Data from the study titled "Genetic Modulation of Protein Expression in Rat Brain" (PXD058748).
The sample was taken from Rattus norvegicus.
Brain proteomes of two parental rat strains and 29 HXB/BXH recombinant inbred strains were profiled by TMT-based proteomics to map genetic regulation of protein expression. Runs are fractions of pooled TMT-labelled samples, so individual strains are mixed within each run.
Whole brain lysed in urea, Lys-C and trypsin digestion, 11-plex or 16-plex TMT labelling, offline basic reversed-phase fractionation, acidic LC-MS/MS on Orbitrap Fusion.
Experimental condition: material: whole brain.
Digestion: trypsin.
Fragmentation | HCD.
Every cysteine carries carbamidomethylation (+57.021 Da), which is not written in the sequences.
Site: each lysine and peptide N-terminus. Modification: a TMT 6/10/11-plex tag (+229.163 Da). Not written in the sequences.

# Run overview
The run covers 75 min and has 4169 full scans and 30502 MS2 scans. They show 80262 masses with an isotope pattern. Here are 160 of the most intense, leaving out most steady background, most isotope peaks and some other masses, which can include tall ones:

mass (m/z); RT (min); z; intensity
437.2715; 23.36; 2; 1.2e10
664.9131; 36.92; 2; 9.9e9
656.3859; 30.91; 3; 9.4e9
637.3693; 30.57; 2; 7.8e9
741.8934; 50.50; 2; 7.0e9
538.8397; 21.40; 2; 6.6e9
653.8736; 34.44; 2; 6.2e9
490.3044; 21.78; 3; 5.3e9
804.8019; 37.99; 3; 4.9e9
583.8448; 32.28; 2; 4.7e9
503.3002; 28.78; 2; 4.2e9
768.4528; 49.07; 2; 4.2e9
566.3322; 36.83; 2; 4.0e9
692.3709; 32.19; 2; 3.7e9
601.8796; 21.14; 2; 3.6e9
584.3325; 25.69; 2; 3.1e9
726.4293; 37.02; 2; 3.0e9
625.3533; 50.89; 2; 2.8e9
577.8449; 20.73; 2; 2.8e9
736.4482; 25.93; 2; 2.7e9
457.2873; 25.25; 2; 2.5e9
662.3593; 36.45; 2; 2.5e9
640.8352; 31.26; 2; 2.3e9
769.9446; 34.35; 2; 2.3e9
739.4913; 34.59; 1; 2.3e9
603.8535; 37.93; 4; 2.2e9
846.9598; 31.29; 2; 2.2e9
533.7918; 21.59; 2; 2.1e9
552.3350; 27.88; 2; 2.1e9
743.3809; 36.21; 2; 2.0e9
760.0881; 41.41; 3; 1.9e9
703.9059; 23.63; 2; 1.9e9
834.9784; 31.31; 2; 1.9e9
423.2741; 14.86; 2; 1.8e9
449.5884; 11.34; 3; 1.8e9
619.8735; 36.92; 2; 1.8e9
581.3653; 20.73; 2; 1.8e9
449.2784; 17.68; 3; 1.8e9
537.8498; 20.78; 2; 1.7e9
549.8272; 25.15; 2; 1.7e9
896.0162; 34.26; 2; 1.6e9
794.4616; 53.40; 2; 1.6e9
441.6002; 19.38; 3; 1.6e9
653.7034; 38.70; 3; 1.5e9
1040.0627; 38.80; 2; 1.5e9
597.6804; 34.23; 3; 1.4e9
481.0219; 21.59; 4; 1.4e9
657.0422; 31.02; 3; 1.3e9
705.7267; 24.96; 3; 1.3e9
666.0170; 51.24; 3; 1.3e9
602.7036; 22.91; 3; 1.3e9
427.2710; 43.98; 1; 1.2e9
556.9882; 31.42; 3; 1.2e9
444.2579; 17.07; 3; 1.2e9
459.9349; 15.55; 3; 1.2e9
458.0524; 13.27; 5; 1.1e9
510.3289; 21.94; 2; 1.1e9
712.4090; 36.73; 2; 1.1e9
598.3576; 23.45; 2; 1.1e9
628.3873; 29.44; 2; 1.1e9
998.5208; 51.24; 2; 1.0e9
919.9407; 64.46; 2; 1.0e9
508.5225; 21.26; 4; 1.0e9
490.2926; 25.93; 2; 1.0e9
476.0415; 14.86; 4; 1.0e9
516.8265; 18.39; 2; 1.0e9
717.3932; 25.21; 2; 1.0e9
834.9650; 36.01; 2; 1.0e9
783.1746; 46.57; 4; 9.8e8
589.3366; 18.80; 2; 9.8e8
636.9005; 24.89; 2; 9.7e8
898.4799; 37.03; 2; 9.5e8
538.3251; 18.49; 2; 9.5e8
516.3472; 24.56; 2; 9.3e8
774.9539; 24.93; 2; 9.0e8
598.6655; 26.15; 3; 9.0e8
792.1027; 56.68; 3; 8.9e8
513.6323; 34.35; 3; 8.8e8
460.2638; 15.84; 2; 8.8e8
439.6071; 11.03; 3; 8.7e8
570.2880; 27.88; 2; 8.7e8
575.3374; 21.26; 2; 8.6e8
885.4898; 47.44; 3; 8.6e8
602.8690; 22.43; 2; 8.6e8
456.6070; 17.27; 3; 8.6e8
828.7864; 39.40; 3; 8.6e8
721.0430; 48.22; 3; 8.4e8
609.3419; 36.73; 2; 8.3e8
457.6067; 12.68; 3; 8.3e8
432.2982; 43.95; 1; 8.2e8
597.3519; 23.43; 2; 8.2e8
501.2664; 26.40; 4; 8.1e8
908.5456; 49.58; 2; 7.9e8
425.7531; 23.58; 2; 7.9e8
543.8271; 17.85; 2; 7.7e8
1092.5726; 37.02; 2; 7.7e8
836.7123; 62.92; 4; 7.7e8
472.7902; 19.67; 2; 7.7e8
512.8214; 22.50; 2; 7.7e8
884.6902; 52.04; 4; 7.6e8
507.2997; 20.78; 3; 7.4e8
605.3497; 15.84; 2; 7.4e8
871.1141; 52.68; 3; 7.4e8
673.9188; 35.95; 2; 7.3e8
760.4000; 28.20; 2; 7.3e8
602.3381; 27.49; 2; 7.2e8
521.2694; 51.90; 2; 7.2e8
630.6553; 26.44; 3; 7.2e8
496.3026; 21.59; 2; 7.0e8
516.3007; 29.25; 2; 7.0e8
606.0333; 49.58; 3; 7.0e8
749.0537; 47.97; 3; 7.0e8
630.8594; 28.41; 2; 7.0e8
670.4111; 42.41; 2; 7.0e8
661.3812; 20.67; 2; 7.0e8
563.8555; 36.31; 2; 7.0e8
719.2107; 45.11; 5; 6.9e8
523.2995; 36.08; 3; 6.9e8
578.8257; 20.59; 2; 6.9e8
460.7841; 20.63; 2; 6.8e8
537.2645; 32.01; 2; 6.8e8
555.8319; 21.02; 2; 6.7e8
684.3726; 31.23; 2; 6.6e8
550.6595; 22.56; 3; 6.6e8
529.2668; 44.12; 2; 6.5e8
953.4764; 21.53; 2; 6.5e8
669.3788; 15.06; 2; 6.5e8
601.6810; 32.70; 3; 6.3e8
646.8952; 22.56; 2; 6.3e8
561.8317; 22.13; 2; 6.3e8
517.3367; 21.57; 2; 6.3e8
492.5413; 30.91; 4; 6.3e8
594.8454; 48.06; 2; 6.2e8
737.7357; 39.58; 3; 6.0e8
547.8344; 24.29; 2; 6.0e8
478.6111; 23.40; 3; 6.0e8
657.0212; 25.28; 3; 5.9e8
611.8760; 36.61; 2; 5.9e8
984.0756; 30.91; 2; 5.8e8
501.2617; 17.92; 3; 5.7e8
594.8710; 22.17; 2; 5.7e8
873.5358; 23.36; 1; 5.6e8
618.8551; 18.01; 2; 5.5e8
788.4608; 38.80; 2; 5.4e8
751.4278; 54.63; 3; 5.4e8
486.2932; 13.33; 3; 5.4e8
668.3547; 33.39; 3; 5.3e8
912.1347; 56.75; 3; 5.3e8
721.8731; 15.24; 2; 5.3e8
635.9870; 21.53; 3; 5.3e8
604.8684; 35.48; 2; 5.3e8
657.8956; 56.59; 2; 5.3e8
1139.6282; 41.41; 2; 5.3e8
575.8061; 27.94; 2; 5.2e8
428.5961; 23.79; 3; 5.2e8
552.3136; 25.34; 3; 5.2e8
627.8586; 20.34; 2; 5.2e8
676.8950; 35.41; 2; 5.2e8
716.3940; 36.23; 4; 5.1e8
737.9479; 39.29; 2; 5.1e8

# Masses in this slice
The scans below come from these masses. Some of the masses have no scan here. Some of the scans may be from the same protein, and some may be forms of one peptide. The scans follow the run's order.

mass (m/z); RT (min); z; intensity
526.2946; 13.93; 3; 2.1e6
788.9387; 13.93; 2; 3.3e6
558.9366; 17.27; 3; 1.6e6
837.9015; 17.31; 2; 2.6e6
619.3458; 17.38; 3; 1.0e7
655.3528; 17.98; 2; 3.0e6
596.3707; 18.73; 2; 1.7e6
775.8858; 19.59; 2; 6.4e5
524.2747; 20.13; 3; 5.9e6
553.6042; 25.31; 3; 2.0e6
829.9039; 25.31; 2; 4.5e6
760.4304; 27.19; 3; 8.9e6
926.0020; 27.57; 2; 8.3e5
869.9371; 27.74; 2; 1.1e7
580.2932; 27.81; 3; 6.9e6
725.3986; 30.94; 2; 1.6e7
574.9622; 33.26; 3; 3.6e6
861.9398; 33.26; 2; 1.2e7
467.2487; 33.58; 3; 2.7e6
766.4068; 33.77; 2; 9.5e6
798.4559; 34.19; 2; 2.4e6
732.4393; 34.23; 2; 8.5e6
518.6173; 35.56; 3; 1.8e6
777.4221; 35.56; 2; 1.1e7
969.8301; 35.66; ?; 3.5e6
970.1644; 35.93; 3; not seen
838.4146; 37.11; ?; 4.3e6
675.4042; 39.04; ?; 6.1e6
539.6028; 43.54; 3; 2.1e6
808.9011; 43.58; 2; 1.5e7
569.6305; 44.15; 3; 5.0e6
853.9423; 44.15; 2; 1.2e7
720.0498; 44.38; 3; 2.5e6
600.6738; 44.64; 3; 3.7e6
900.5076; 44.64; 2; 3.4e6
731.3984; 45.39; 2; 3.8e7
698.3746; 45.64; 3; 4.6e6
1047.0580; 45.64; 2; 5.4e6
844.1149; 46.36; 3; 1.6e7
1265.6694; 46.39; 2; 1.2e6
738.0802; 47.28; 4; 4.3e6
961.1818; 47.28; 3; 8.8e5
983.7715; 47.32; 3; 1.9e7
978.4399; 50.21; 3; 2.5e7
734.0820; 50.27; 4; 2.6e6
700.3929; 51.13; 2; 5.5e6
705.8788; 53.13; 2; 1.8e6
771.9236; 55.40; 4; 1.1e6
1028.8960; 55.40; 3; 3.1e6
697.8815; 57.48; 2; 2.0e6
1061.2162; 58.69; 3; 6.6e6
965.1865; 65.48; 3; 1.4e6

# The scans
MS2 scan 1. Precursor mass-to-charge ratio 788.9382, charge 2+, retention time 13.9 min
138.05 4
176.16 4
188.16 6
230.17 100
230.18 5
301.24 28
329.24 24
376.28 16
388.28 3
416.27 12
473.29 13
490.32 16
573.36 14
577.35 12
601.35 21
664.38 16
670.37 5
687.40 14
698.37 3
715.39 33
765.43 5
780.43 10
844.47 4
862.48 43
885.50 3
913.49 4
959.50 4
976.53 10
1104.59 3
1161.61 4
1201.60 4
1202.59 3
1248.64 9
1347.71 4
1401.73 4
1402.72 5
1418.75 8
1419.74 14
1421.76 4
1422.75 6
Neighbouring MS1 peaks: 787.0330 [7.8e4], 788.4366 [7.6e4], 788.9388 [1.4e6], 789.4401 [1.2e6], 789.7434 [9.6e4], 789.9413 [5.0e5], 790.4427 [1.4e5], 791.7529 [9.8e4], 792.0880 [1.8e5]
Peptide: VSGQNPTSSNK
Confidence: near certain, 99%
What each peak is:
230.17 cleaved tag
862.48 y6
715.39 b5
301.24 a1
329.24 b1
601.35 b4
376.28 y1
490.32 y2
664.38 y4
573.36 a4
687.40 a5
473.29 b3
577.35 y3
416.27 b2
780.43 parent-NH3²⁺
976.53 y7
1248.64 y10
765.43 y5
913.49 b7
1161.61 y9
844.47 y6-H2O
959.50 y7-NH3
1201.60 b10
388.28 a2
698.37 b5-NH3
885.50 a7
1104.59 y8

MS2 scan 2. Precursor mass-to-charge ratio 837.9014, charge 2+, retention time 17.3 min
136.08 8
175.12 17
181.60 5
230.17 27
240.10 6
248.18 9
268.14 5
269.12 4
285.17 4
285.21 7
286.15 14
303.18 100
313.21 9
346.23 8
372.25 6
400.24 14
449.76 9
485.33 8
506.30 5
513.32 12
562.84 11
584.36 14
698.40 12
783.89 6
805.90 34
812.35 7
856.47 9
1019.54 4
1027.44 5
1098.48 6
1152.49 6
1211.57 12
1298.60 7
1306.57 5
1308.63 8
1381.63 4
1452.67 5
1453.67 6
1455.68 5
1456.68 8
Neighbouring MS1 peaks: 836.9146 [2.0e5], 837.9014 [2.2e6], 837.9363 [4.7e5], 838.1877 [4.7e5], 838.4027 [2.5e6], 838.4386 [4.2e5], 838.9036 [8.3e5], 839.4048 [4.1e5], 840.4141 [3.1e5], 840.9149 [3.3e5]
Peptide: M(ox)SLANTGYSSDQR
Confidence: near certain, 99%
What each peak is:
303.18 y2
805.90 parent-CH4SO²⁺
230.17 cleaved tag
175.12 y1
400.24 b2-CH4SO
584.36 b4-CH4SO
286.15 y2-NH3
698.40 b5-CH4SO
513.32 b3-CH4SO
1211.57 y11
856.47 b7-CH4SO
1308.63 b11-CH4SO
136.08 Y immonium
1298.60 y12
812.35 y7
1098.48 y10
1027.44 y9
285.17 y2-H2O
1019.54 b8-CH4SO

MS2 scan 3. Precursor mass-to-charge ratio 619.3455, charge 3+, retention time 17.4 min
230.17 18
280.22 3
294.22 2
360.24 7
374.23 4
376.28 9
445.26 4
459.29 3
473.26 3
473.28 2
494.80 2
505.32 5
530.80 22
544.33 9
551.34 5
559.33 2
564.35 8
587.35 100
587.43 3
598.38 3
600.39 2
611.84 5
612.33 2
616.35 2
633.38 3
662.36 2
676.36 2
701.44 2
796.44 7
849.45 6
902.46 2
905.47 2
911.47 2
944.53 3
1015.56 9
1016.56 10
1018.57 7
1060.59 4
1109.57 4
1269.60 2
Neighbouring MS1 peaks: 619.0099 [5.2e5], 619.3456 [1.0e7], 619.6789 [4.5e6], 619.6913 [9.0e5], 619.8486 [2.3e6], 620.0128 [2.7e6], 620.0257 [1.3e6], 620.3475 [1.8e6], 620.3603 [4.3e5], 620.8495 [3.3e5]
Peptide: KCPTDYQEK
Confidence: near certain, 99%
What each peak is:
530.80 b5²⁺
230.17 cleaved tag
376.28 y1
796.44 y4
505.32 y2
374.23 b2²⁺
1109.57 y7
1060.59 b5
633.38 y3
587.43 b1
612.33 b6²⁺
473.28 b4²⁺
1269.60 y8
911.47 y5
676.36 b7²⁺
616.35 y3-NH3
294.22 b1²⁺

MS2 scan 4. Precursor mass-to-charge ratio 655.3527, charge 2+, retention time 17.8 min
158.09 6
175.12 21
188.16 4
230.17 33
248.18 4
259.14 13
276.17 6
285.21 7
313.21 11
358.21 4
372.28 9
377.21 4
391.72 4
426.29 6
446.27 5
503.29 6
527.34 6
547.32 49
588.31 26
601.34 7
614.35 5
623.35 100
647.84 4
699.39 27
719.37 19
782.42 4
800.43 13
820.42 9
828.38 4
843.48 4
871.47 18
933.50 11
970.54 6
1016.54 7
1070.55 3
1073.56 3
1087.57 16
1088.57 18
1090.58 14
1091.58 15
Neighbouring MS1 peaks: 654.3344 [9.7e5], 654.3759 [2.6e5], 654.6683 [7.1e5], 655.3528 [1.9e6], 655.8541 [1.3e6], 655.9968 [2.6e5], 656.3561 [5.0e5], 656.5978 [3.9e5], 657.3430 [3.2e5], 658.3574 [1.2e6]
Peptide: M(ox)LTGDTAVTR
Confidence: near certain, 99%
What each peak is:
623.35 parent-CH4SO²⁺
547.32 y5
230.17 cleaved tag
699.39 b5-CH4SO
175.12 y1
719.37 y7
871.47 b7-CH4SO
259.14 y2-NH3
800.43 b6-CH4SO
933.50 y9
820.42 y8
1016.54 b8-H2O
426.29 b2-CH4SO
970.54 b8-CH4SO
527.34 b3-CH4SO
276.17 y2
158.09 y1-NH3
446.27 y4
377.21 b1
358.21 y3-NH3

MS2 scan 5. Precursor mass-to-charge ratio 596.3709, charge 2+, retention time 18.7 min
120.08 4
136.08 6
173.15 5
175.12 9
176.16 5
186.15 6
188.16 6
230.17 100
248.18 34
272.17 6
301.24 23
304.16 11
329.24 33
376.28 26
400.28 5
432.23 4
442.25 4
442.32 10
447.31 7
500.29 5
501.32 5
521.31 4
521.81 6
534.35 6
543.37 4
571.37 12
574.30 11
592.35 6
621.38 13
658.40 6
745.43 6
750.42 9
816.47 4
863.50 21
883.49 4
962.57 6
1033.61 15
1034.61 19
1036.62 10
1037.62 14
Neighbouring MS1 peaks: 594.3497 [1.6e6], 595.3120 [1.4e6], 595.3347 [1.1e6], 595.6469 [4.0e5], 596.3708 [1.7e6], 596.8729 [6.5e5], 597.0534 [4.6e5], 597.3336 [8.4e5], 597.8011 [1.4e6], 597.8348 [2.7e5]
Peptide: VIESSAK
Confidence: near certain, 99%
What each peak is:
230.17 cleaved tag
329.24 b1
376.28 y1
301.24 a1
863.50 y6
621.38 y4
571.37 b3
442.32 b2
750.42 y5
447.31 y2
534.35 y3
658.40 b4
745.43 b5
543.37 a3
816.47 b6

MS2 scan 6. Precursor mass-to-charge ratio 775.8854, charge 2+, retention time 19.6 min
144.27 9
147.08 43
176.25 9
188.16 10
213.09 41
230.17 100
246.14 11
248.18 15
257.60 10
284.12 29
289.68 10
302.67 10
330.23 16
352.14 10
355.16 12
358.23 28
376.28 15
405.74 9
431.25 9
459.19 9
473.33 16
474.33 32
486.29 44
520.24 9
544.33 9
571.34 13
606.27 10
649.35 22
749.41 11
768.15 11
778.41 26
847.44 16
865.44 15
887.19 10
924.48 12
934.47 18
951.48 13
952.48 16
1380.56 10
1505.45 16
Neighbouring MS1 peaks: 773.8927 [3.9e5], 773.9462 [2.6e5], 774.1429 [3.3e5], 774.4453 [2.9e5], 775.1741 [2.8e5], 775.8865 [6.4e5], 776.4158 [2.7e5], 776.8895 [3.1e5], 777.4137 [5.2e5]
Peptide: QQYQSSPDAAVQ
Confidence: near certain, 99%
What each peak is:
230.17 cleaved tag
486.29 b2
147.08 y1
284.12 internal PDA
358.23 b1
649.35 b3
330.23 a1
951.48 b6
355.16 internal PDAA
246.14 y2

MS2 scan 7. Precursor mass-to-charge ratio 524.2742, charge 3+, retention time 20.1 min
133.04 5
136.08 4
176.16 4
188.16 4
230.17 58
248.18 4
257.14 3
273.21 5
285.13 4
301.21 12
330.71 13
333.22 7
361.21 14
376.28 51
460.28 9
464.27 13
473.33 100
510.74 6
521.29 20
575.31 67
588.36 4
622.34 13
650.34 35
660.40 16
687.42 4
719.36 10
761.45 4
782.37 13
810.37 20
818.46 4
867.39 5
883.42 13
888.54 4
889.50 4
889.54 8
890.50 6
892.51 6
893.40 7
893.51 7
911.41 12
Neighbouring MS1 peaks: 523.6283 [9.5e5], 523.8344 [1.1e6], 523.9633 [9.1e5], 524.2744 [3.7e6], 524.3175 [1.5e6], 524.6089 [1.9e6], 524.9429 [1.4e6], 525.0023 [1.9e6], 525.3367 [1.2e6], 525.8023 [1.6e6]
Peptide: AYGECTHFK
Confidence: near certain, 99%
What each peak is:
230.17 cleaved tag
376.28 y1
650.34 b4
810.37 b5
521.29 b3
660.40 y3
330.71 y3²⁺
464.27 b2
883.42 a6
622.34 a4
782.37 a5
911.41 b6
301.21 b1
893.40 b6-H2O
133.04 C(cam) immonium
273.21 a1
136.08 Y immonium
761.45 y4

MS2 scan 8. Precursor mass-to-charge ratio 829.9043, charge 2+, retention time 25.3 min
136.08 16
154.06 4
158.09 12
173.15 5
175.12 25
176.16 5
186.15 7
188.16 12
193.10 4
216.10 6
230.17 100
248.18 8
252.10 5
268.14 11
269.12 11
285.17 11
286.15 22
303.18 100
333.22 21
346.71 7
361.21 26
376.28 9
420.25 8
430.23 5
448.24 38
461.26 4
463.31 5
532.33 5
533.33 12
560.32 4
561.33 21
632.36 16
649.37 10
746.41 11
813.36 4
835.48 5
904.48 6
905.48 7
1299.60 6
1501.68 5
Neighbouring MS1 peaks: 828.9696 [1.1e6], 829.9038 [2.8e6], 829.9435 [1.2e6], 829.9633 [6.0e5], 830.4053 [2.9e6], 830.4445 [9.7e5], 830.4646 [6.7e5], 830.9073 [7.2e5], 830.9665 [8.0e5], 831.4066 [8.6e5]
Peptide: MSLANTGYSSDQR
Confidence: near certain, 99%
What each peak is:
303.18 y2
230.17 cleaved tag
448.24 b2
361.21 b1
175.12 y1
286.15 y2-NH3
333.22 a1
561.33 b3
632.36 b4
136.08 Y immonium
533.33 a3
158.09 y1-NH3
746.41 b5
285.17 y2-H2O
420.25 a2
905.48 b7 M+1
216.10 internal NT
904.48 b7
430.23 b2-H2O

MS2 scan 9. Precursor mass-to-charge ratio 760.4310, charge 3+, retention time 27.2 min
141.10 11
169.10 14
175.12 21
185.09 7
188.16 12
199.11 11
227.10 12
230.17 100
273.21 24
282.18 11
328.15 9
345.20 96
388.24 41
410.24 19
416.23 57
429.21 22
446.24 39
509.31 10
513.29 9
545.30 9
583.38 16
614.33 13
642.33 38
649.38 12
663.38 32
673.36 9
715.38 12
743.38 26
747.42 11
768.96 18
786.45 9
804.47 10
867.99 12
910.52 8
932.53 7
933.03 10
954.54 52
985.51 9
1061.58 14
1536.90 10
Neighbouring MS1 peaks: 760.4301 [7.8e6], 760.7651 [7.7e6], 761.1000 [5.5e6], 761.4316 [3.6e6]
Peptide: DAPETPAGKPALQVPSSR
Confidence: near certain, 99%
What each peak is:
230.17 cleaved tag
345.20 b1
416.23 b2
954.54 y9
388.24 a2
446.24 y4
642.33 b4
663.38 b9²⁺
743.38 b5
429.21 y4-NH3
175.12 y1
410.24 internal PALQ
768.96 y13²⁺
583.38 internal PAGK
169.10 internal AP
614.33 a4
227.10 internal PE
867.99 b13²⁺
715.38 a5
141.10 internal AP-CO
199.11 internal TP
747.42 b11²⁺
282.18 internal PAL
933.03 y16²⁺ M+1
1536.90 y13
509.31 internal PALQV
545.30 y5
786.45 y7
673.36 y6
328.15 internal PET
513.29 b3
932.53 y16²⁺
185.09 internal PS

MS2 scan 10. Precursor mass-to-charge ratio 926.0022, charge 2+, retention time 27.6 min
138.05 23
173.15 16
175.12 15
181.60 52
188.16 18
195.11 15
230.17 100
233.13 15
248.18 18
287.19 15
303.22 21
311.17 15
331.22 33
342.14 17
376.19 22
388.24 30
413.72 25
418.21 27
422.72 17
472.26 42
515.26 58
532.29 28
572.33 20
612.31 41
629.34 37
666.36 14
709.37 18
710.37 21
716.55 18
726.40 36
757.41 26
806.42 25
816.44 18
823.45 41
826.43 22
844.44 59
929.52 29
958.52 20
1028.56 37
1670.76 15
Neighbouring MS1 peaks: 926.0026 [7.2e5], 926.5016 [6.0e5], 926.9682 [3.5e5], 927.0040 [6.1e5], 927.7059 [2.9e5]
Peptide: TGPSGQSLAPPPPPYR
Confidence: near certain, 99%
What each peak is:
230.17 cleaved tag
844.44 b7
515.26 y4-NH3
612.31 y5-NH3
823.45 y7
629.34 b5
1028.56 b9
726.40 y6
331.22 b1
388.24 b2
532.29 y4
418.21 y3-NH3
757.41 b6
806.42 y7-NH3
826.43 b7-H2O
303.22 a1
572.33 b4
816.44 a7
709.37 y6-NH3
175.12 y1
195.11 internal PP

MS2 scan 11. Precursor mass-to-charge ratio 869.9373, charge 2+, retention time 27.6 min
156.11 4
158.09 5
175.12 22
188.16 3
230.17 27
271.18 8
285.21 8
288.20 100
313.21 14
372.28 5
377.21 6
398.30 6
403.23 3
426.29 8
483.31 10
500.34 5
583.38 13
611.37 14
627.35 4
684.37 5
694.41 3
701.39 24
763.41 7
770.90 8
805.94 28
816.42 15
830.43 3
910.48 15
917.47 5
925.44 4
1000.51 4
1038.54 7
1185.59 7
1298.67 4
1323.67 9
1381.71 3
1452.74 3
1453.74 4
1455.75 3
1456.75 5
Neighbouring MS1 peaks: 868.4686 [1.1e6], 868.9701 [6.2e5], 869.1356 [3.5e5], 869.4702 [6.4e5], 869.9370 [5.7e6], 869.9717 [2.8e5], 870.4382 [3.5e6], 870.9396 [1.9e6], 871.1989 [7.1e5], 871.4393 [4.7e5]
Peptide: M(ox)LGQM(ox)TDQVADLR
Confidence: near certain, 99%
What each peak is:
288.20 y2
230.17 cleaved tag
701.39 y6
175.12 y1
816.42 y7
611.37 b4-CH4SO
483.31 b3-CH4SO
426.29 b2-CH4SO
271.18 y2-NH3
1185.59 y11-CH4SO
377.21 b1
684.37 y6-NH3
917.47 y8
158.09 y1-NH3
1298.67 y12-CH4SO
1000.51 y9-CH4SO
403.23 y3

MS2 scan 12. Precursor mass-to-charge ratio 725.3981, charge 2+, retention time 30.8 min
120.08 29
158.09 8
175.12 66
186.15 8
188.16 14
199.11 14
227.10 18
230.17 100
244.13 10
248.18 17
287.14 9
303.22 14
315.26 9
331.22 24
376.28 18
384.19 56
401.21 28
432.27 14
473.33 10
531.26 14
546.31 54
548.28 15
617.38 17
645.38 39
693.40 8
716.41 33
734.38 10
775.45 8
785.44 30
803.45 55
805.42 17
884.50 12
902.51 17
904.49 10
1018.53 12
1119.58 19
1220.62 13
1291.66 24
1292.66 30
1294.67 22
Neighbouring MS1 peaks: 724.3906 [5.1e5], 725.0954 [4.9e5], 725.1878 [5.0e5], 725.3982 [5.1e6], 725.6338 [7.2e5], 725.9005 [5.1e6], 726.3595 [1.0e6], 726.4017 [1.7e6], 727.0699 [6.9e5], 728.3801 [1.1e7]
Peptide: TTNVASVFPER
Confidence: near certain, 99%
What each peak is:
230.17 cleaved tag
175.12 y1
384.19 y3-NH3
803.45 b6
546.31 b3
645.38 b4
716.41 b5
785.44 b6-H2O
120.08 F immonium
401.21 y3
331.22 b1
1119.58 y10
227.10 internal PE
617.38 a4
805.42 y7
902.51 b7
548.28 y4
432.27 b2
531.26 y4-NH3
199.11 internal PE-CO
303.22 a1
884.50 b7-H2O
1018.53 y9
734.38 y6
904.49 y8
287.14 y2-NH3
775.45 a6
158.09 y1-NH3

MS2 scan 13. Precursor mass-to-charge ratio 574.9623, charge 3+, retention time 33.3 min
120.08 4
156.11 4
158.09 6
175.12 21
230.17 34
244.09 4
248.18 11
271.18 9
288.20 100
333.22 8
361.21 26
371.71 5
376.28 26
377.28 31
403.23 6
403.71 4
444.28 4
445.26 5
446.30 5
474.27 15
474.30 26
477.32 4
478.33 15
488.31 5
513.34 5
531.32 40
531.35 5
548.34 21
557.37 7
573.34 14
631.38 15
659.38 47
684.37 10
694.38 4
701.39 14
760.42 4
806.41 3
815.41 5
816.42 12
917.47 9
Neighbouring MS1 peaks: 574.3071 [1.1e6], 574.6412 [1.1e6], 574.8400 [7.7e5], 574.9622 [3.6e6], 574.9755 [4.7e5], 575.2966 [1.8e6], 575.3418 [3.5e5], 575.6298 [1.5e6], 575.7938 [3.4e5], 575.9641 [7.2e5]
Relative to scan 11, this peptide measures about 15.99 Da lighter. The peaks in common include scan 11's y1, y2, y3, y6, y7 and y8. Moved by the same mass: that scan's b1 to 361.21.
Peptide: MLGQM(ox)TDQVADLR
Confidence: near certain, 99%
What each peak is:
288.20 y2
659.38 b4
531.32 b3
230.17 cleaved tag
474.30 b2
361.21 b1
175.12 y1
474.27 y4
631.38 a4
701.39 y6
573.34 y5
816.42 y7
684.37 y6-NH3
271.18 y2-NH3
917.47 y8
333.22 a1
158.09 y1-NH3
403.23 y3
446.30 a2
244.09 internal DQ
806.41 b5

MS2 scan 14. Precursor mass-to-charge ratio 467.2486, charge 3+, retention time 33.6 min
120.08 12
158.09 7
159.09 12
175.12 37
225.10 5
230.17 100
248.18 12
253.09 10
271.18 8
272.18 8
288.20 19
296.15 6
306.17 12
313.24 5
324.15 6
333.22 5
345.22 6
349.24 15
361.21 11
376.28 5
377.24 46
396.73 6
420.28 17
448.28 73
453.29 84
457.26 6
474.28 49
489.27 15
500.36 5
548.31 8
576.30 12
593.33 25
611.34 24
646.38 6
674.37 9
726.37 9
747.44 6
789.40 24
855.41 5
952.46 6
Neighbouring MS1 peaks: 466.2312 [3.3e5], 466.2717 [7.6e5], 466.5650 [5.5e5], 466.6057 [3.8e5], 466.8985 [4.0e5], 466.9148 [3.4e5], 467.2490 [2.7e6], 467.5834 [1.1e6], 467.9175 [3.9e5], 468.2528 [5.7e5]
Peptide: FAPEDHWLR
Confidence: near certain, 99%
What each peak is:
230.17 cleaved tag
448.28 b2
474.28 y3
377.24 b1
175.12 y1
593.33 y4-H2O
789.40 b5
611.34 y4
288.20 y2
420.28 a2
349.24 a1
120.08 F immonium
306.17 y4²⁺
159.09 W immonium
253.09 internal DH
726.37 y5
674.37 b4
271.18 y2-NH3
158.09 y1-NH3
324.15 internal HW
646.38 a4
296.15 internal HW-CO
952.46 y7
457.26 y3-NH3
225.10 internal DH-CO
855.41 y6

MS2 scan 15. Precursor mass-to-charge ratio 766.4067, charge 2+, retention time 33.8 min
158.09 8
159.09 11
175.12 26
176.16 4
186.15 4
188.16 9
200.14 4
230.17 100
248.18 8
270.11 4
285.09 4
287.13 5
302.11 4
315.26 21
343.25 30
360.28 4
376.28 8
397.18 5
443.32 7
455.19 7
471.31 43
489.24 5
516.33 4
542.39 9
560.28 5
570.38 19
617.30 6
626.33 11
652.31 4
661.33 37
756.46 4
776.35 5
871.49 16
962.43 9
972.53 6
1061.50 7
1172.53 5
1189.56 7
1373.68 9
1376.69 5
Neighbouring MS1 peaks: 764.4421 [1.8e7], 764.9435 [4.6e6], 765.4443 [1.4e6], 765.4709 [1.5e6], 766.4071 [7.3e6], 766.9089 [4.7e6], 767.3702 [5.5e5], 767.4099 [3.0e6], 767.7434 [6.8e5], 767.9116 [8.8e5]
Peptide: LQVWDTAGQER
Confidence: near certain, 99%
What each peak is:
230.17 cleaved tag
471.31 b2
661.33 y6
343.25 b1
175.12 y1
315.26 a1
570.38 b3
871.49 b5
159.09 W immonium
542.39 a3
962.43 y8
158.09 y1-NH3
443.32 a2
1061.50 y9
1189.56 y10
972.53 b6
560.28 y5
287.13 y2-NH3
776.35 y7
1172.53 y10-NH3
489.24 y4
302.11 internal WD
756.46 b4

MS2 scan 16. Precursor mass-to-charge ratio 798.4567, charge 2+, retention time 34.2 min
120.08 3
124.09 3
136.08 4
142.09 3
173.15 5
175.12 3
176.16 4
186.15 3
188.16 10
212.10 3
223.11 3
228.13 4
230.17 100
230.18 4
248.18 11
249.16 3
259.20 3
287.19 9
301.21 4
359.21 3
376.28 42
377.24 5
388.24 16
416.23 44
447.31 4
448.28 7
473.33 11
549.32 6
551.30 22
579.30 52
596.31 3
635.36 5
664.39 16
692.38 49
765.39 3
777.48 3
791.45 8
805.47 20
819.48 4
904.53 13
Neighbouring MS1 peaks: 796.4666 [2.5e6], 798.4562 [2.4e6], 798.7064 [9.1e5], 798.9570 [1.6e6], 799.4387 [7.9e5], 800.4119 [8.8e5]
Peptide: GEYILVGGSDK
Confidence: near certain, 99%
What each peak is:
230.17 cleaved tag
579.30 b3
692.38 b4
416.23 b2
376.28 y1
551.30 a3
805.47 b5
388.24 a2
664.39 a4
904.53 b6
287.19 b1
791.45 y6
635.36 y4
136.08 Y immonium
259.20 a1
777.48 a5

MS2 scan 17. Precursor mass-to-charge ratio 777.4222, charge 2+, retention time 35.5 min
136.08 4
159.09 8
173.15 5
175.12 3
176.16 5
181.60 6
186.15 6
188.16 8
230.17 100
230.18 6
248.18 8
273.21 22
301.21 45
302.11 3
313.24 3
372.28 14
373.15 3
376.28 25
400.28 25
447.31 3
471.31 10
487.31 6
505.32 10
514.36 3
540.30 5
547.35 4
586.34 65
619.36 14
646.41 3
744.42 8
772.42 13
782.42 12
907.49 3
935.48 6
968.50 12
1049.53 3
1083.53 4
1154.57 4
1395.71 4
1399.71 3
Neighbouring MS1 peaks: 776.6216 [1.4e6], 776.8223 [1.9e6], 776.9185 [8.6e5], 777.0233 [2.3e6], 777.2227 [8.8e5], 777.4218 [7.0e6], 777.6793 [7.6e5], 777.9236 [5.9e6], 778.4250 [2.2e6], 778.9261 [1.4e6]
Peptide: AVADWYNEK
Confidence: near certain, 99%
What each peak is:
230.17 cleaved tag
586.34 b4
301.21 b1
400.28 b2
376.28 y1
273.21 a1
372.28 a2
619.36 y3
772.42 b5
782.42 y4
968.50 y5
471.31 b3
505.32 y2
744.42 a5
159.09 W immonium
935.48 b6
487.31 y2-H2O
1083.53 y6
1154.57 y7
136.08 Y immonium
907.49 a6
302.11 internal DW
373.15 internal ADW
1049.53 b7

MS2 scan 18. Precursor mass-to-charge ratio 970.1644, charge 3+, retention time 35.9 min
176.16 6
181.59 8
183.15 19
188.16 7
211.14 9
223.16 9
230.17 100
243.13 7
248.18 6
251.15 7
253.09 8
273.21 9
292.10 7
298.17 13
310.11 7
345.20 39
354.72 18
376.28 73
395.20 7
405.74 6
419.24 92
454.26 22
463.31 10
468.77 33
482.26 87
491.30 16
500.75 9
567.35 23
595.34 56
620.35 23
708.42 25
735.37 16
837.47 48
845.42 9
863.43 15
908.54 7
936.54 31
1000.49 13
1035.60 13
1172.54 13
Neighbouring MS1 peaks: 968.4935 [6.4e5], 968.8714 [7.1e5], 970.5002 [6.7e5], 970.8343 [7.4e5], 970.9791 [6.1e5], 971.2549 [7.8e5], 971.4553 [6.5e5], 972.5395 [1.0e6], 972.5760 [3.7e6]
Peptide: DHIIEVVGSSM(ox)PLIGDHQDEDK
Confidence: near certain, 99%
What each peak is:
230.17 cleaved tag
419.24 b5²⁺
482.26 b2
376.28 y1
595.34 b3
837.47 b5
345.20 b1
468.77 b6²⁺
936.54 b6
708.42 b4
567.35 a3
620.35 y3
454.26 a2
183.15 internal PL-CO
354.72 b4²⁺
491.30 y2
735.37 y4
863.43 y5
1000.49 y6
1035.60 b7
1172.54 y8
298.17 b3²⁺
845.42 y5-H2O
211.14 internal PL
223.16 internal HI-CO
500.75 y6²⁺
253.09 internal DH
908.54 a6
251.15 internal HI
310.11 internal GDH
243.13 internal IE

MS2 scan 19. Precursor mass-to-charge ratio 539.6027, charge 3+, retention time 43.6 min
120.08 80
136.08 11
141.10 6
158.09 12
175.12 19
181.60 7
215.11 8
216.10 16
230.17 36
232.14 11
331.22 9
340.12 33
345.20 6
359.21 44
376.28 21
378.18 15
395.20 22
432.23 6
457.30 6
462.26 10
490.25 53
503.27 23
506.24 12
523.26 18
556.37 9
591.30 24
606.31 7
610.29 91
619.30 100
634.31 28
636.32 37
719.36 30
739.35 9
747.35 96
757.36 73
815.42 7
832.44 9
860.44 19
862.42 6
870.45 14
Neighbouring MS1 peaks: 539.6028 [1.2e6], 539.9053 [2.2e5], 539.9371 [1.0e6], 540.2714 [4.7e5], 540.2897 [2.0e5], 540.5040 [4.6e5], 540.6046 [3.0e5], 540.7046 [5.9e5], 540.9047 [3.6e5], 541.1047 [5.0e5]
Peptide: EMEQLFSQYGR
Confidence: near certain, 99%
What each peak is:
619.30 b3
747.35 b4
610.29 y5
120.08 F immonium
757.36 y6
490.25 b2
359.21 b1
230.17 cleaved tag
719.36 a4
591.30 a3
395.20 y3
860.44 b5
175.12 y1
523.26 y4
216.10 internal SQ
378.18 y3-NH3
870.45 y7
506.24 y4-NH3
158.09 y1-NH3
232.14 y2
136.08 Y immonium
462.26 a2
331.22 a1
832.44 a5
739.35 y6-H2O
215.11 y2-NH3

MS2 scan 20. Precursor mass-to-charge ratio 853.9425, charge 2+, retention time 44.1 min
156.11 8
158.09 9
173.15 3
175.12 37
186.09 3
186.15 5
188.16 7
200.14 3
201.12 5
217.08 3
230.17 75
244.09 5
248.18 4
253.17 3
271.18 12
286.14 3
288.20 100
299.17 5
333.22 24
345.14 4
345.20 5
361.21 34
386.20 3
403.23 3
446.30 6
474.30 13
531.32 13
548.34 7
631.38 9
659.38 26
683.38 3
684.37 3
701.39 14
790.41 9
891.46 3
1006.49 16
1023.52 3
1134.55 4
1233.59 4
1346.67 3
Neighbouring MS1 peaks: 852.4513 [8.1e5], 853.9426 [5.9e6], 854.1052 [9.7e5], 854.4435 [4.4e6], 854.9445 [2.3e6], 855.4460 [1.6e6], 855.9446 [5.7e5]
Compared with scan 13, this peptide measures about 15.99 Da lighter. Shared peaks include that scan's b1, b2, b3, b4, y1, y2, y3 and y6. Shifted by that mass: scan 13's b5 to 790.41.
Peptide: MLGQMTDQVADLR
Confidence: near certain, 99%
What each peak is:
288.20 y2
230.17 cleaved tag
175.12 y1
361.21 b1
659.38 b4
333.22 a1
1006.49 b7
701.39 y6
531.32 b3
474.30 b2
271.18 y2-NH3
158.09 y1-NH3
631.38 a4
790.41 b5
446.30 a2
299.17 internal LGQ
244.09 internal DQ
1134.55 b8
1233.59 y11
345.14 internal TDQ
684.37 y6-NH3
186.09 internal GQ
217.08 internal TD
403.23 y3
891.46 b6
1346.67 y12
386.20 y3-NH3
286.14 internal VAD
683.38 y6-H2O

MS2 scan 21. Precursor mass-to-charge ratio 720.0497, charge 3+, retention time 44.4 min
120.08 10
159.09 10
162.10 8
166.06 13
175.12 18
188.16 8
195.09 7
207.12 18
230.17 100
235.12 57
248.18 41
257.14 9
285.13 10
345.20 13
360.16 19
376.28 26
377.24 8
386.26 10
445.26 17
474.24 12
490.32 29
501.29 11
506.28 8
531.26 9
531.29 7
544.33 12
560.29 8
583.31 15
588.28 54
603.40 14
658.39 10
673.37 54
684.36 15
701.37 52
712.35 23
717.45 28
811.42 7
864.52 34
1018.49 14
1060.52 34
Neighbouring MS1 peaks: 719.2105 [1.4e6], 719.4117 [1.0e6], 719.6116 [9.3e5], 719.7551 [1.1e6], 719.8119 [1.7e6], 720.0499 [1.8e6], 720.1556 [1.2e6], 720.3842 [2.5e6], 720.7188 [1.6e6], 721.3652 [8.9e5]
Peptide: DEGGLPFDPHFNINK
Confidence: near certain, 99%
What each peak is:
230.17 cleaved tag
235.12 internal PH
673.37 a5
588.28 b4
701.37 b5
864.52 y5
1060.52 b8
490.32 y2
717.45 y4
376.28 y1
712.35 b11-H2O²⁺
360.16 internal PFD
207.12 internal PH-CO
603.40 y3
345.20 b1
474.24 b2
501.29 y6²⁺
120.08 F immonium
285.13 internal HF
257.14 internal HF-CO
531.26 b3
560.29 a4

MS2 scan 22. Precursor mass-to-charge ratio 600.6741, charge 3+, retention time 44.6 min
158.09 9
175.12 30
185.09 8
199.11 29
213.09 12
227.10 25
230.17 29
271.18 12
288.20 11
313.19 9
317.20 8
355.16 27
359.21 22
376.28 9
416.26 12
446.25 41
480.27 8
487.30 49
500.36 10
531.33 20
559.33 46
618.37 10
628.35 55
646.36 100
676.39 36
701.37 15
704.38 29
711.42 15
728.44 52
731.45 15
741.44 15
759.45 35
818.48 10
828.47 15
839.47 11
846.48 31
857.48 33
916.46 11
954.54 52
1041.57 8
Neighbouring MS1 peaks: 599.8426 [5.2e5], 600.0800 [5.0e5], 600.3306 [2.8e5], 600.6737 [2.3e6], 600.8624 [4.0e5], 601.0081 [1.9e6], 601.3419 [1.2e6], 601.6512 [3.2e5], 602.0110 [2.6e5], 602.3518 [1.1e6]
Peptide: ESISLSPEQLAQLR
Confidence: near certain, 99%
What each peak is:
646.36 b4
628.35 b4-H2O
954.54 y8
728.44 y6
487.30 y4
559.33 b3
446.25 b2
759.45 b5
857.48 y7
846.48 b6
175.12 y1
230.17 cleaved tag
199.11 internal PE-CO
355.16 internal PEQ
227.10 internal PE
359.21 b1
531.33 a3
711.42 y6-NH3
828.47 b6-H2O
731.45 a5
741.44 b5-H2O
416.26 y3
271.18 y2-NH3
288.20 y2
839.47 y7-H2O
618.37 a4
818.48 a6
158.09 y1-NH3
313.19 internal QLA
185.09 internal SP
1041.57 y9

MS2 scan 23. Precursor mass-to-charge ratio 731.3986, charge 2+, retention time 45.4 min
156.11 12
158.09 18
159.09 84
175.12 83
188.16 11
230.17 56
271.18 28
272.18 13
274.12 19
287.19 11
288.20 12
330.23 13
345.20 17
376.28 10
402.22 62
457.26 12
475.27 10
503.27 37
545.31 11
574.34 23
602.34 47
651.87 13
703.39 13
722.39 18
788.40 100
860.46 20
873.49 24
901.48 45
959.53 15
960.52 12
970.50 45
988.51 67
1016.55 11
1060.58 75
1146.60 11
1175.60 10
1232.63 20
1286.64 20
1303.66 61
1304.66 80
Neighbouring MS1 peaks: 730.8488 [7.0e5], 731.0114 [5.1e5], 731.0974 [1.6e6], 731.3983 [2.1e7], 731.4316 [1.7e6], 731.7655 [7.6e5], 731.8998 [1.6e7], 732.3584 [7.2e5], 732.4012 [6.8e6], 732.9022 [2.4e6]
Peptide: GDTVEGLSWLR
Confidence: near certain, 99%
What each peak is:
788.40 b6
159.09 W immonium
175.12 y1
1060.58 y9
988.51 b8
402.22 b2
230.17 cleaved tag
602.34 b4
970.50 b8-H2O
901.48 b7
503.27 b3
271.18 y2-NH3
873.49 a7
574.34 a4
860.46 y7
274.12 internal SW
722.39 parent-H2O²⁺
158.09 y1-NH3
959.53 y8
457.26 y3-NH3
960.52 a8
288.20 y2
287.19 b1
475.27 a3
1175.60 y10

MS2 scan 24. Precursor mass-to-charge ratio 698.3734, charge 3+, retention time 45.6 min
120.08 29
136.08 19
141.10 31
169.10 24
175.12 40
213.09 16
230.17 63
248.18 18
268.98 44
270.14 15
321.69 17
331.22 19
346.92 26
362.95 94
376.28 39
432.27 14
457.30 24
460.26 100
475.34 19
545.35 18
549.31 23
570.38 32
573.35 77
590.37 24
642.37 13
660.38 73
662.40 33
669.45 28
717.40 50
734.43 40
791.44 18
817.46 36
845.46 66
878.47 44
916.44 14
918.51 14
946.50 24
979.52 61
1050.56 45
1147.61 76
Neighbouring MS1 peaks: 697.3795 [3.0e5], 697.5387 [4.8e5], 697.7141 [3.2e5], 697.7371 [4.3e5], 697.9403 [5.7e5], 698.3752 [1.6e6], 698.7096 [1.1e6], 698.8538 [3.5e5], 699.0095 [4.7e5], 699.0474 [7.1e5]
Peptide: TELSGQTPATSELNFLR
Confidence: near certain, 99%
What each peak is:
460.26 b2
573.35 b3
1147.61 y10
660.38 b4
845.46 b6
230.17 cleaved tag
979.52 y8
717.40 b5
1050.56 y9
878.47 y7
175.12 y1
817.46 a6
662.40 y5
141.10 internal PA-CO
120.08 F immonium
169.10 internal PA
946.50 b7
549.31 y4
331.22 b1
791.44 y6
545.35 a3
270.14 internal TPA
432.27 a2
918.51 a7
642.37 b4-H2O

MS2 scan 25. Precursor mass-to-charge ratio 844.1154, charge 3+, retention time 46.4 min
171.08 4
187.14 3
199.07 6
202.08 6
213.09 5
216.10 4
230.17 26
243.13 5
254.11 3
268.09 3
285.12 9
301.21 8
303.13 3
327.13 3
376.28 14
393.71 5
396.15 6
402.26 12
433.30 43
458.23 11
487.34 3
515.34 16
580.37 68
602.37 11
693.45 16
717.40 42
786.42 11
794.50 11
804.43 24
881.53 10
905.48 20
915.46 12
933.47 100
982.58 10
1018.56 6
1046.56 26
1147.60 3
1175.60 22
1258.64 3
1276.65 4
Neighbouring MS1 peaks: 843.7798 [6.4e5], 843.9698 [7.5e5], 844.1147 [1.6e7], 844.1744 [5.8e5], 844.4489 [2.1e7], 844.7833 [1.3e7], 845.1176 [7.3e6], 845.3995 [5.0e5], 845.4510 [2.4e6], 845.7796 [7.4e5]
Peptide: ATLSDSEIETNSATSTIFGK
Confidence: near certain, 99%
What each peak is:
933.47 b7
580.37 y3
433.30 y2
717.40 b5
230.17 cleaved tag
1046.56 b8
804.43 b6
1175.60 b9
905.48 a7
693.45 y4
515.34 b3
376.28 y1
915.46 b7-H2O
402.26 b2
794.50 y5
786.42 b6-H2O
602.37 b4
982.58 y7
881.53 y6
285.12 internal TNS-H2O
301.21 b1
1018.56 a8
202.08 internal NS
243.13 internal EI
216.10 internal TN
1276.65 b10
487.34 a3
1258.64 b10-H2O
1147.60 a9
303.13 internal TNS

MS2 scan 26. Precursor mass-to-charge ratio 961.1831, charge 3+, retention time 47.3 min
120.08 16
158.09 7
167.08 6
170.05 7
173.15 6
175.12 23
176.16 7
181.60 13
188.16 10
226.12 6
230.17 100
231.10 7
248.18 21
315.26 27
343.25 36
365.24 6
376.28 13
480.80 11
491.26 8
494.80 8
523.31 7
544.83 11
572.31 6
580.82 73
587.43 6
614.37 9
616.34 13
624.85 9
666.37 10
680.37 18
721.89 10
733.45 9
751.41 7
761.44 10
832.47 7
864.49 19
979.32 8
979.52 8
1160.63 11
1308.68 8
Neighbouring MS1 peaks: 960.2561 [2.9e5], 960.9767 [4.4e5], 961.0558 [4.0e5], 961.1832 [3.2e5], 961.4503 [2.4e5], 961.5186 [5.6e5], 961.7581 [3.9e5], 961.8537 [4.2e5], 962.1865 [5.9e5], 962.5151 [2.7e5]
Peptide: KANSEGDAQTLTEVDLFISTQR
Confidence: near certain, 99%
What each peak is:
230.17 cleaved tag
580.82 b7²⁺
175.12 y1
864.49 y7
680.37 b9²⁺
120.08 F immonium
616.34 b8²⁺
1160.63 b7
721.89 b10-H2O²⁺
494.80 b5²⁺
1308.68 y11
979.52 y8
491.26 y4
231.10 internal TE
158.09 y1-NH3
751.41 y6
523.31 b6²⁺
587.43 b1
572.31 b7-NH3²⁺

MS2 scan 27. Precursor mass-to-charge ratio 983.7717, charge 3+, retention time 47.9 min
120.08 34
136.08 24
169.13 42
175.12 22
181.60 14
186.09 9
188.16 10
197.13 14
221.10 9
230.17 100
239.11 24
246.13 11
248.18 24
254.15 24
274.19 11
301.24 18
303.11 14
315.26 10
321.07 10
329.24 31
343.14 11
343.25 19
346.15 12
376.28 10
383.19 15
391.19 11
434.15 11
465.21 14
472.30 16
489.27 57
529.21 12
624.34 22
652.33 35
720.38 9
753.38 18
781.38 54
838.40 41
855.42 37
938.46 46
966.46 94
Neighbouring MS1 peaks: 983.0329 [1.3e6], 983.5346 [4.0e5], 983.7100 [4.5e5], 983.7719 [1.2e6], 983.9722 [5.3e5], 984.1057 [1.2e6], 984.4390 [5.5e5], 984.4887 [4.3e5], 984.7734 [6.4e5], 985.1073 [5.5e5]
Peptide: VCYEGQPVGEFICCLQNHPEHM(ox)
Confidence: very likely, 85%
What each peak is:
230.17 cleaved tag
966.46 b6
489.27 b2
781.38 b4
938.46 a6
169.13 internal PV-CO
838.40 b5
652.33 b3
120.08 F immonium
329.24 b1
136.08 Y immonium
254.15 internal PVG
239.11 y2-CH4SO
624.34 a3
753.38 a4
301.24 a1
383.19 internal PVGE
197.13 internal PV
303.11 y2
465.21 y4-CH4SO
529.21 y4
434.15 internal ICC
321.07 internal CC
186.09 internal GQ

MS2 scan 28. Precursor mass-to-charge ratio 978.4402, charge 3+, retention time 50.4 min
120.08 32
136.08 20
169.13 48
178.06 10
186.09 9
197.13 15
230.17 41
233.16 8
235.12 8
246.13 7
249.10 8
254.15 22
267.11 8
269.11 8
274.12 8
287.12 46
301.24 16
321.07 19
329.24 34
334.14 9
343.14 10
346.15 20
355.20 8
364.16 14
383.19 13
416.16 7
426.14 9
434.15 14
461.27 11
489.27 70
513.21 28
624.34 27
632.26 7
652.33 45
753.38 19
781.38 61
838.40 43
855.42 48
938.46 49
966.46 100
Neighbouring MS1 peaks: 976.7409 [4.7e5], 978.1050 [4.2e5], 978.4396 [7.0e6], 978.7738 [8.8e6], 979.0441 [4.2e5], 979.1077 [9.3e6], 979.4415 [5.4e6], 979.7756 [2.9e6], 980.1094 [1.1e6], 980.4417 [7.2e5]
Against scan 27, the neutral mass is about 15.99 Da lighter. The peaks in common include scan 27's b1, b2, b3, b4, b5 and b6. Shifted by that mass: scan 27's y2 to 287.12, y4 to 513.21.
Peptide: VCYEGQPVGEFICCLQNHPEHM
Confidence: very likely, 90%
What each peak is:
966.46 b6
489.27 b2
781.38 b4
938.46 a6
169.13 internal PV-CO
287.12 y2
652.33 b3
838.40 b5
230.17 cleaved tag
329.24 b1
120.08 F immonium
513.21 y4
624.34 a3
254.15 internal PVG
136.08 Y immonium
346.15 internal HPE-H2O
321.07 internal CC
753.38 a4
301.24 a1
197.13 internal PV
434.15 internal ICC
364.16 internal HPE
383.19 internal PVGE
461.27 a2
186.09 internal GQ
334.14 internal GEF
249.10 internal EH-H2O
274.12 internal IC
235.12 internal HP
267.11 internal EH
269.11 y2-H2O
632.26 y5-H2O
246.13 internal IC-CO
416.16 y3

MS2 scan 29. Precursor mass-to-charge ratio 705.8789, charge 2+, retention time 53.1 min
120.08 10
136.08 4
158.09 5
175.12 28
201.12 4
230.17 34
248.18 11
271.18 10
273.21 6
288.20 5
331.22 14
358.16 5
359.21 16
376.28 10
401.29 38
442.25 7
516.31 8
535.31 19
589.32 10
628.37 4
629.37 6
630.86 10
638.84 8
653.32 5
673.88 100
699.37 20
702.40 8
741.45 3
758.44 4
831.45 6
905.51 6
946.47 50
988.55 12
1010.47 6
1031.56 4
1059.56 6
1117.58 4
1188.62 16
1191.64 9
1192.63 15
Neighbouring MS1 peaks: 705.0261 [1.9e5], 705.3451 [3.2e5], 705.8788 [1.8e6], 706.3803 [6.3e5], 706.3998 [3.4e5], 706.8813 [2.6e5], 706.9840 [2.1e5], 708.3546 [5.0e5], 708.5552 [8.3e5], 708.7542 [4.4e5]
Peptide: EM(ox)FLEDILR
Confidence: near certain, 99%
What each peak is:
673.88 parent-CH4SO²⁺
946.47 b6-CH4SO
401.29 y3
230.17 cleaved tag
175.12 y1
359.21 b1
331.22 a1
988.55 y8-CH4SO
589.32 b3-CH4SO
120.08 F immonium
271.18 y2-NH3
516.31 y4
702.40 b4-CH4SO
442.25 b2-CH4SO
1010.47 b6
1059.56 b7-CH4SO
905.51 y7
831.45 b5-CH4SO
158.09 y1-NH3
358.16 internal LED
288.20 y2
653.32 b3
758.44 y6

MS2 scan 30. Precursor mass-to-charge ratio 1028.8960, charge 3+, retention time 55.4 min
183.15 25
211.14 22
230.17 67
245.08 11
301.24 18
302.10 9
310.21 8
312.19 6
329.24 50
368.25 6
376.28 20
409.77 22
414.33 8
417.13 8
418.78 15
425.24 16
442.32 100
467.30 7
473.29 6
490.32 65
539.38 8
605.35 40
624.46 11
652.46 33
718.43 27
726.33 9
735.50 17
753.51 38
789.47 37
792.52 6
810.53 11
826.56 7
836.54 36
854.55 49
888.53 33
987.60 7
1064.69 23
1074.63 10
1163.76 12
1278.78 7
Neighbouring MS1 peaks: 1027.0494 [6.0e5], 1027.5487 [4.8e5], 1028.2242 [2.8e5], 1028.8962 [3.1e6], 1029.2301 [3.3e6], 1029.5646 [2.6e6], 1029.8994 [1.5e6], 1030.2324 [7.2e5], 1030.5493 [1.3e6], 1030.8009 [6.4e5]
Peptide: VLPLTTPLVDGEDESSGASVVAIDNK
Confidence: near certain, 99%
What each peak is:
442.32 b2
230.17 cleaved tag
490.32 y2
329.24 b1
854.55 b6
605.35 y3
753.51 b5
789.47 y5
836.54 b6-H2O
888.53 y6
652.46 b4
718.43 y4
183.15 internal LP-CO
1064.69 b8
211.14 internal LP
376.28 y1
301.24 a1
735.50 b5-H2O
425.24 internal PLVD
1163.76 b9
245.08 internal ED
624.46 a4
1074.63 y8
302.10 internal DGE
414.33 a2
539.38 b3
310.21 internal PLV
417.13 internal DGED
1278.78 b10
826.56 a6
987.60 y7
312.19 internal PLT
473.29 y2-NH3

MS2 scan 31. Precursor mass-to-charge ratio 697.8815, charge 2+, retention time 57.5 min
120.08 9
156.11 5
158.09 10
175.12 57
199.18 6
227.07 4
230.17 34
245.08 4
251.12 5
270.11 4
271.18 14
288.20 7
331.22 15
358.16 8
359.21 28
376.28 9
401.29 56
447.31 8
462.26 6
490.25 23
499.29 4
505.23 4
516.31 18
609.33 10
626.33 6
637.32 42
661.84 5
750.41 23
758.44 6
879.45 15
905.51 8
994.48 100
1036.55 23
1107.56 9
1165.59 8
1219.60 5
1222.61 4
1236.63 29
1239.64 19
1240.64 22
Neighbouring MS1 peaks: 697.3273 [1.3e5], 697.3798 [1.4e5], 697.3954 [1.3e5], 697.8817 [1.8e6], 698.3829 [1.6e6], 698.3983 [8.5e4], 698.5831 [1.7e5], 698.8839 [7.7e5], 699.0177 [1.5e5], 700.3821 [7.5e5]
Against scan 29, the neutral mass is about 15.99 Da lighter. Recurring here: scan 29's b1, y1, y2, y3, y4, y6 and y7. Shifted by that mass: scan 29's b3 to 637.32, b6 to 994.48.
Peptide: EMFLEDILR
Confidence: near certain, 99%
What each peak is:
994.48 b6
175.12 y1
401.29 y3
637.32 b3
230.17 cleaved tag
359.21 b1
490.25 b2
750.41 b4
1036.55 y8
516.31 y4
331.22 a1
879.45 b5
271.18 y2-NH3
609.33 a3
158.09 y1-NH3
120.08 F immonium
1107.56 b7
905.51 y7
358.16 internal LED
288.20 y2
462.26 a2
758.44 y6
499.29 y4-NH3
245.08 internal ED
505.23 internal FLED
227.07 internal ED-H2O

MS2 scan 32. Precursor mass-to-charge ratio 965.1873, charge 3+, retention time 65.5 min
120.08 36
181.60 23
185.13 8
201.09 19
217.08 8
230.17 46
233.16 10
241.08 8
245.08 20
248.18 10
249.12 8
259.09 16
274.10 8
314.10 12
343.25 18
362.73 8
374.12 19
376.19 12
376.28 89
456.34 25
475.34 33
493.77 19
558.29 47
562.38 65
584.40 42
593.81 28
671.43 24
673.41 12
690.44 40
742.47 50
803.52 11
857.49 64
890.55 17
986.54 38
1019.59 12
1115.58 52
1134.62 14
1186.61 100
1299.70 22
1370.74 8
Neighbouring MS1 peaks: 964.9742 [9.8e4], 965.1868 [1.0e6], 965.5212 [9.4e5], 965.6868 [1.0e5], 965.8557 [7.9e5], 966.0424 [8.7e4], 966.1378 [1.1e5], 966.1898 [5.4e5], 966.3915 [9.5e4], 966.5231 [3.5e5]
Peptide: LLQSADEEAIAEFLDESLQSVK
Confidence: near certain, 99%
What each peak is:
1186.61 b9
376.28 y1
562.38 y3
857.49 b6
1115.58 b8
742.47 b5
230.17 cleaved tag
584.40 b3
690.44 y4
986.54 b7
120.08 F immonium
475.34 y2
456.34 b2
671.43 b4
1299.70 b10
245.08 internal DE
374.12 internal DEE
201.09 internal EA
343.25 b1
890.55 y6
259.09 internal EE
1134.62 y8
1019.59 y7
673.41 y4-NH3
376.19 internal FLD
803.52 y5
185.13 internal AI
274.10 internal SAD
241.08 internal EE-H2O
217.08 internal ES
1370.74 b11

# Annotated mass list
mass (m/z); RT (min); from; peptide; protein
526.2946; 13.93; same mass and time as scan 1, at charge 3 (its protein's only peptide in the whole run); VSGQNPTSSNK; Thy1 (rests on one peptide)
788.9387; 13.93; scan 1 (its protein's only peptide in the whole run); VSGQNPTSSNK; Thy1 (rests on one peptide)
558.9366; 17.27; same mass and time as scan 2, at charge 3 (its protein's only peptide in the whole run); M(ox)SLANTGYSSDQR; Rasgrf1 (rests on one peptide)
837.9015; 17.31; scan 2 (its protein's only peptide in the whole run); M(ox)SLANTGYSSDQR; Rasgrf1 (rests on one peptide)
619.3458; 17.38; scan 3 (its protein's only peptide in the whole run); KCPTDYQEK; Lmbrd2 (rests on one peptide)
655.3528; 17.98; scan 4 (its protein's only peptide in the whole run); M(ox)LTGDTAVTR; Abca1 (rests on one peptide)
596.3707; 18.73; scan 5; VIESSAK; Dop1a
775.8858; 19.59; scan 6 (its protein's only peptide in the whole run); QQYQSSPDAAVQ; Pdpk1 (rests on one peptide)
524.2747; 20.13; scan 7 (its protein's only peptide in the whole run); AYGECTHFK; Rasgrp1 (rests on one peptide)
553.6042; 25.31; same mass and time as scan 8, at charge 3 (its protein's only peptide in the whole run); MSLANTGYSSDQR; Rasgrf1 (rests on one peptide)
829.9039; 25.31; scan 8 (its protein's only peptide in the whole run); MSLANTGYSSDQR; Rasgrf1 (rests on one peptide)
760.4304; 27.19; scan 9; DAPETPAGKPALQVPSSR; Wipf2
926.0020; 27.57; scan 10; TGPSGQSLAPPPPPYR; Wipf2
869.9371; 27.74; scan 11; M(ox)LGQM(ox)TDQVADLR; Vcl
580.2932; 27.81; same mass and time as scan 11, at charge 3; M(ox)LGQM(ox)TDQVADLR; Vcl
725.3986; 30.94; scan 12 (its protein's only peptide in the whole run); TTNVASVFPER; Gdpd2 (rests on one peptide)
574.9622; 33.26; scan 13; MLGQM(ox)TDQVADLR; Vcl
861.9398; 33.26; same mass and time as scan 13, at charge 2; MLGQM(ox)TDQVADLR; Vcl
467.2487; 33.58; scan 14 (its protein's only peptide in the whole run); FAPEDHWLR; Ube3b (rests on one peptide)
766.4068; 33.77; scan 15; LQVWDTAGQER; Rab13
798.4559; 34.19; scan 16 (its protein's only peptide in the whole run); GEYILVGGSDK; Ift122 (rests on one peptide)
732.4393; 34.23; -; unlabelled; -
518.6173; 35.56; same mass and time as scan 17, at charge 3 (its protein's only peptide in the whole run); AVADWYNEK; Ro60 (rests on one peptide)
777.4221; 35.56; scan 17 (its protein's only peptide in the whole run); AVADWYNEK; Ro60 (rests on one peptide)
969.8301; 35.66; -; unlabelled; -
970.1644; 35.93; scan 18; DHIIEVVGSSM(ox)PLIGDHQDEDK; Syn1
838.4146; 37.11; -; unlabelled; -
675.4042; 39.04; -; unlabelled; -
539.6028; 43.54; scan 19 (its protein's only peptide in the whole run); EMEQLFSQYGR; Elavl3 (rests on one peptide)
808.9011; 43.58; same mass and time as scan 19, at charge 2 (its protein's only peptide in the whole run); EMEQLFSQYGR; Elavl3 (rests on one peptide)
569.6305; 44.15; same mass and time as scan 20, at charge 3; MLGQMTDQVADLR; Vcl
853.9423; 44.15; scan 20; MLGQMTDQVADLR; Vcl
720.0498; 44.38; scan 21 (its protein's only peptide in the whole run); DEGGLPFDPHFNINK; Cyp2j3 (rests on one peptide)
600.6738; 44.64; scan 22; ESISLSPEQLAQLR; Ca1
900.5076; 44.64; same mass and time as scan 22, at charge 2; ESISLSPEQLAQLR; Ca1
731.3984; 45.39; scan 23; GDTVEGLSWLR; Hyi
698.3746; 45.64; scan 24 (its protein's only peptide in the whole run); TELSGQTPATSELNFLR; Frmd5 (rests on one peptide)
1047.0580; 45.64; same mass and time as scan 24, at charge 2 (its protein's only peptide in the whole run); TELSGQTPATSELNFLR; Frmd5 (rests on one peptide)
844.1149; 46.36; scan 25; ATLSDSEIETNSATSTIFGK; Madd
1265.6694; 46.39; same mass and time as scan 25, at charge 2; ATLSDSEIETNSATSTIFGK; Madd
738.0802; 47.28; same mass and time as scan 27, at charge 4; VCYEGQPVGEFICCLQNHPEHM(ox); Gpd1
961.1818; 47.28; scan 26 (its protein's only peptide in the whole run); KANSEGDAQTLTEVDLFISTQR; Apba2 (rests on one peptide)
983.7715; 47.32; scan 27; VCYEGQPVGEFICCLQNHPEHM(ox); Gpd1
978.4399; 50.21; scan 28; VCYEGQPVGEFICCLQNHPEHM; Gpd1
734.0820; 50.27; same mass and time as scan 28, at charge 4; VCYEGQPVGEFICCLQNHPEHM; Gpd1
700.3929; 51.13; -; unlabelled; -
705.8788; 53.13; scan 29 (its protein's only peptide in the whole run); EM(ox)FLEDILR; Ythdc2 (rests on one peptide)
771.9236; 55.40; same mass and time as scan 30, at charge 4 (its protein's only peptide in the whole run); VLPLTTPLVDGEDESSGASVVAIDNK; Tsc22d1 (rests on one peptide)
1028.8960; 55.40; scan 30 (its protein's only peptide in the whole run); VLPLTTPLVDGEDESSGASVVAIDNK; Tsc22d1 (rests on one peptide)
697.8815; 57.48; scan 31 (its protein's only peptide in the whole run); EMFLEDILR; Ythdc2 (rests on one peptide)
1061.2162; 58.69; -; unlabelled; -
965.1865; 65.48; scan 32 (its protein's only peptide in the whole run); LLQSADEEAIAEFLDESLQSVK; Mtrf1 (rests on one peptide)

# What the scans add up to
- Scans 9 and 10: 2 peptides of WAS/WASL interacting protein family, member 2 (Wipf2, D3ZUD3). These scans cover residues 102-119 and 241-256 of its 440 residues.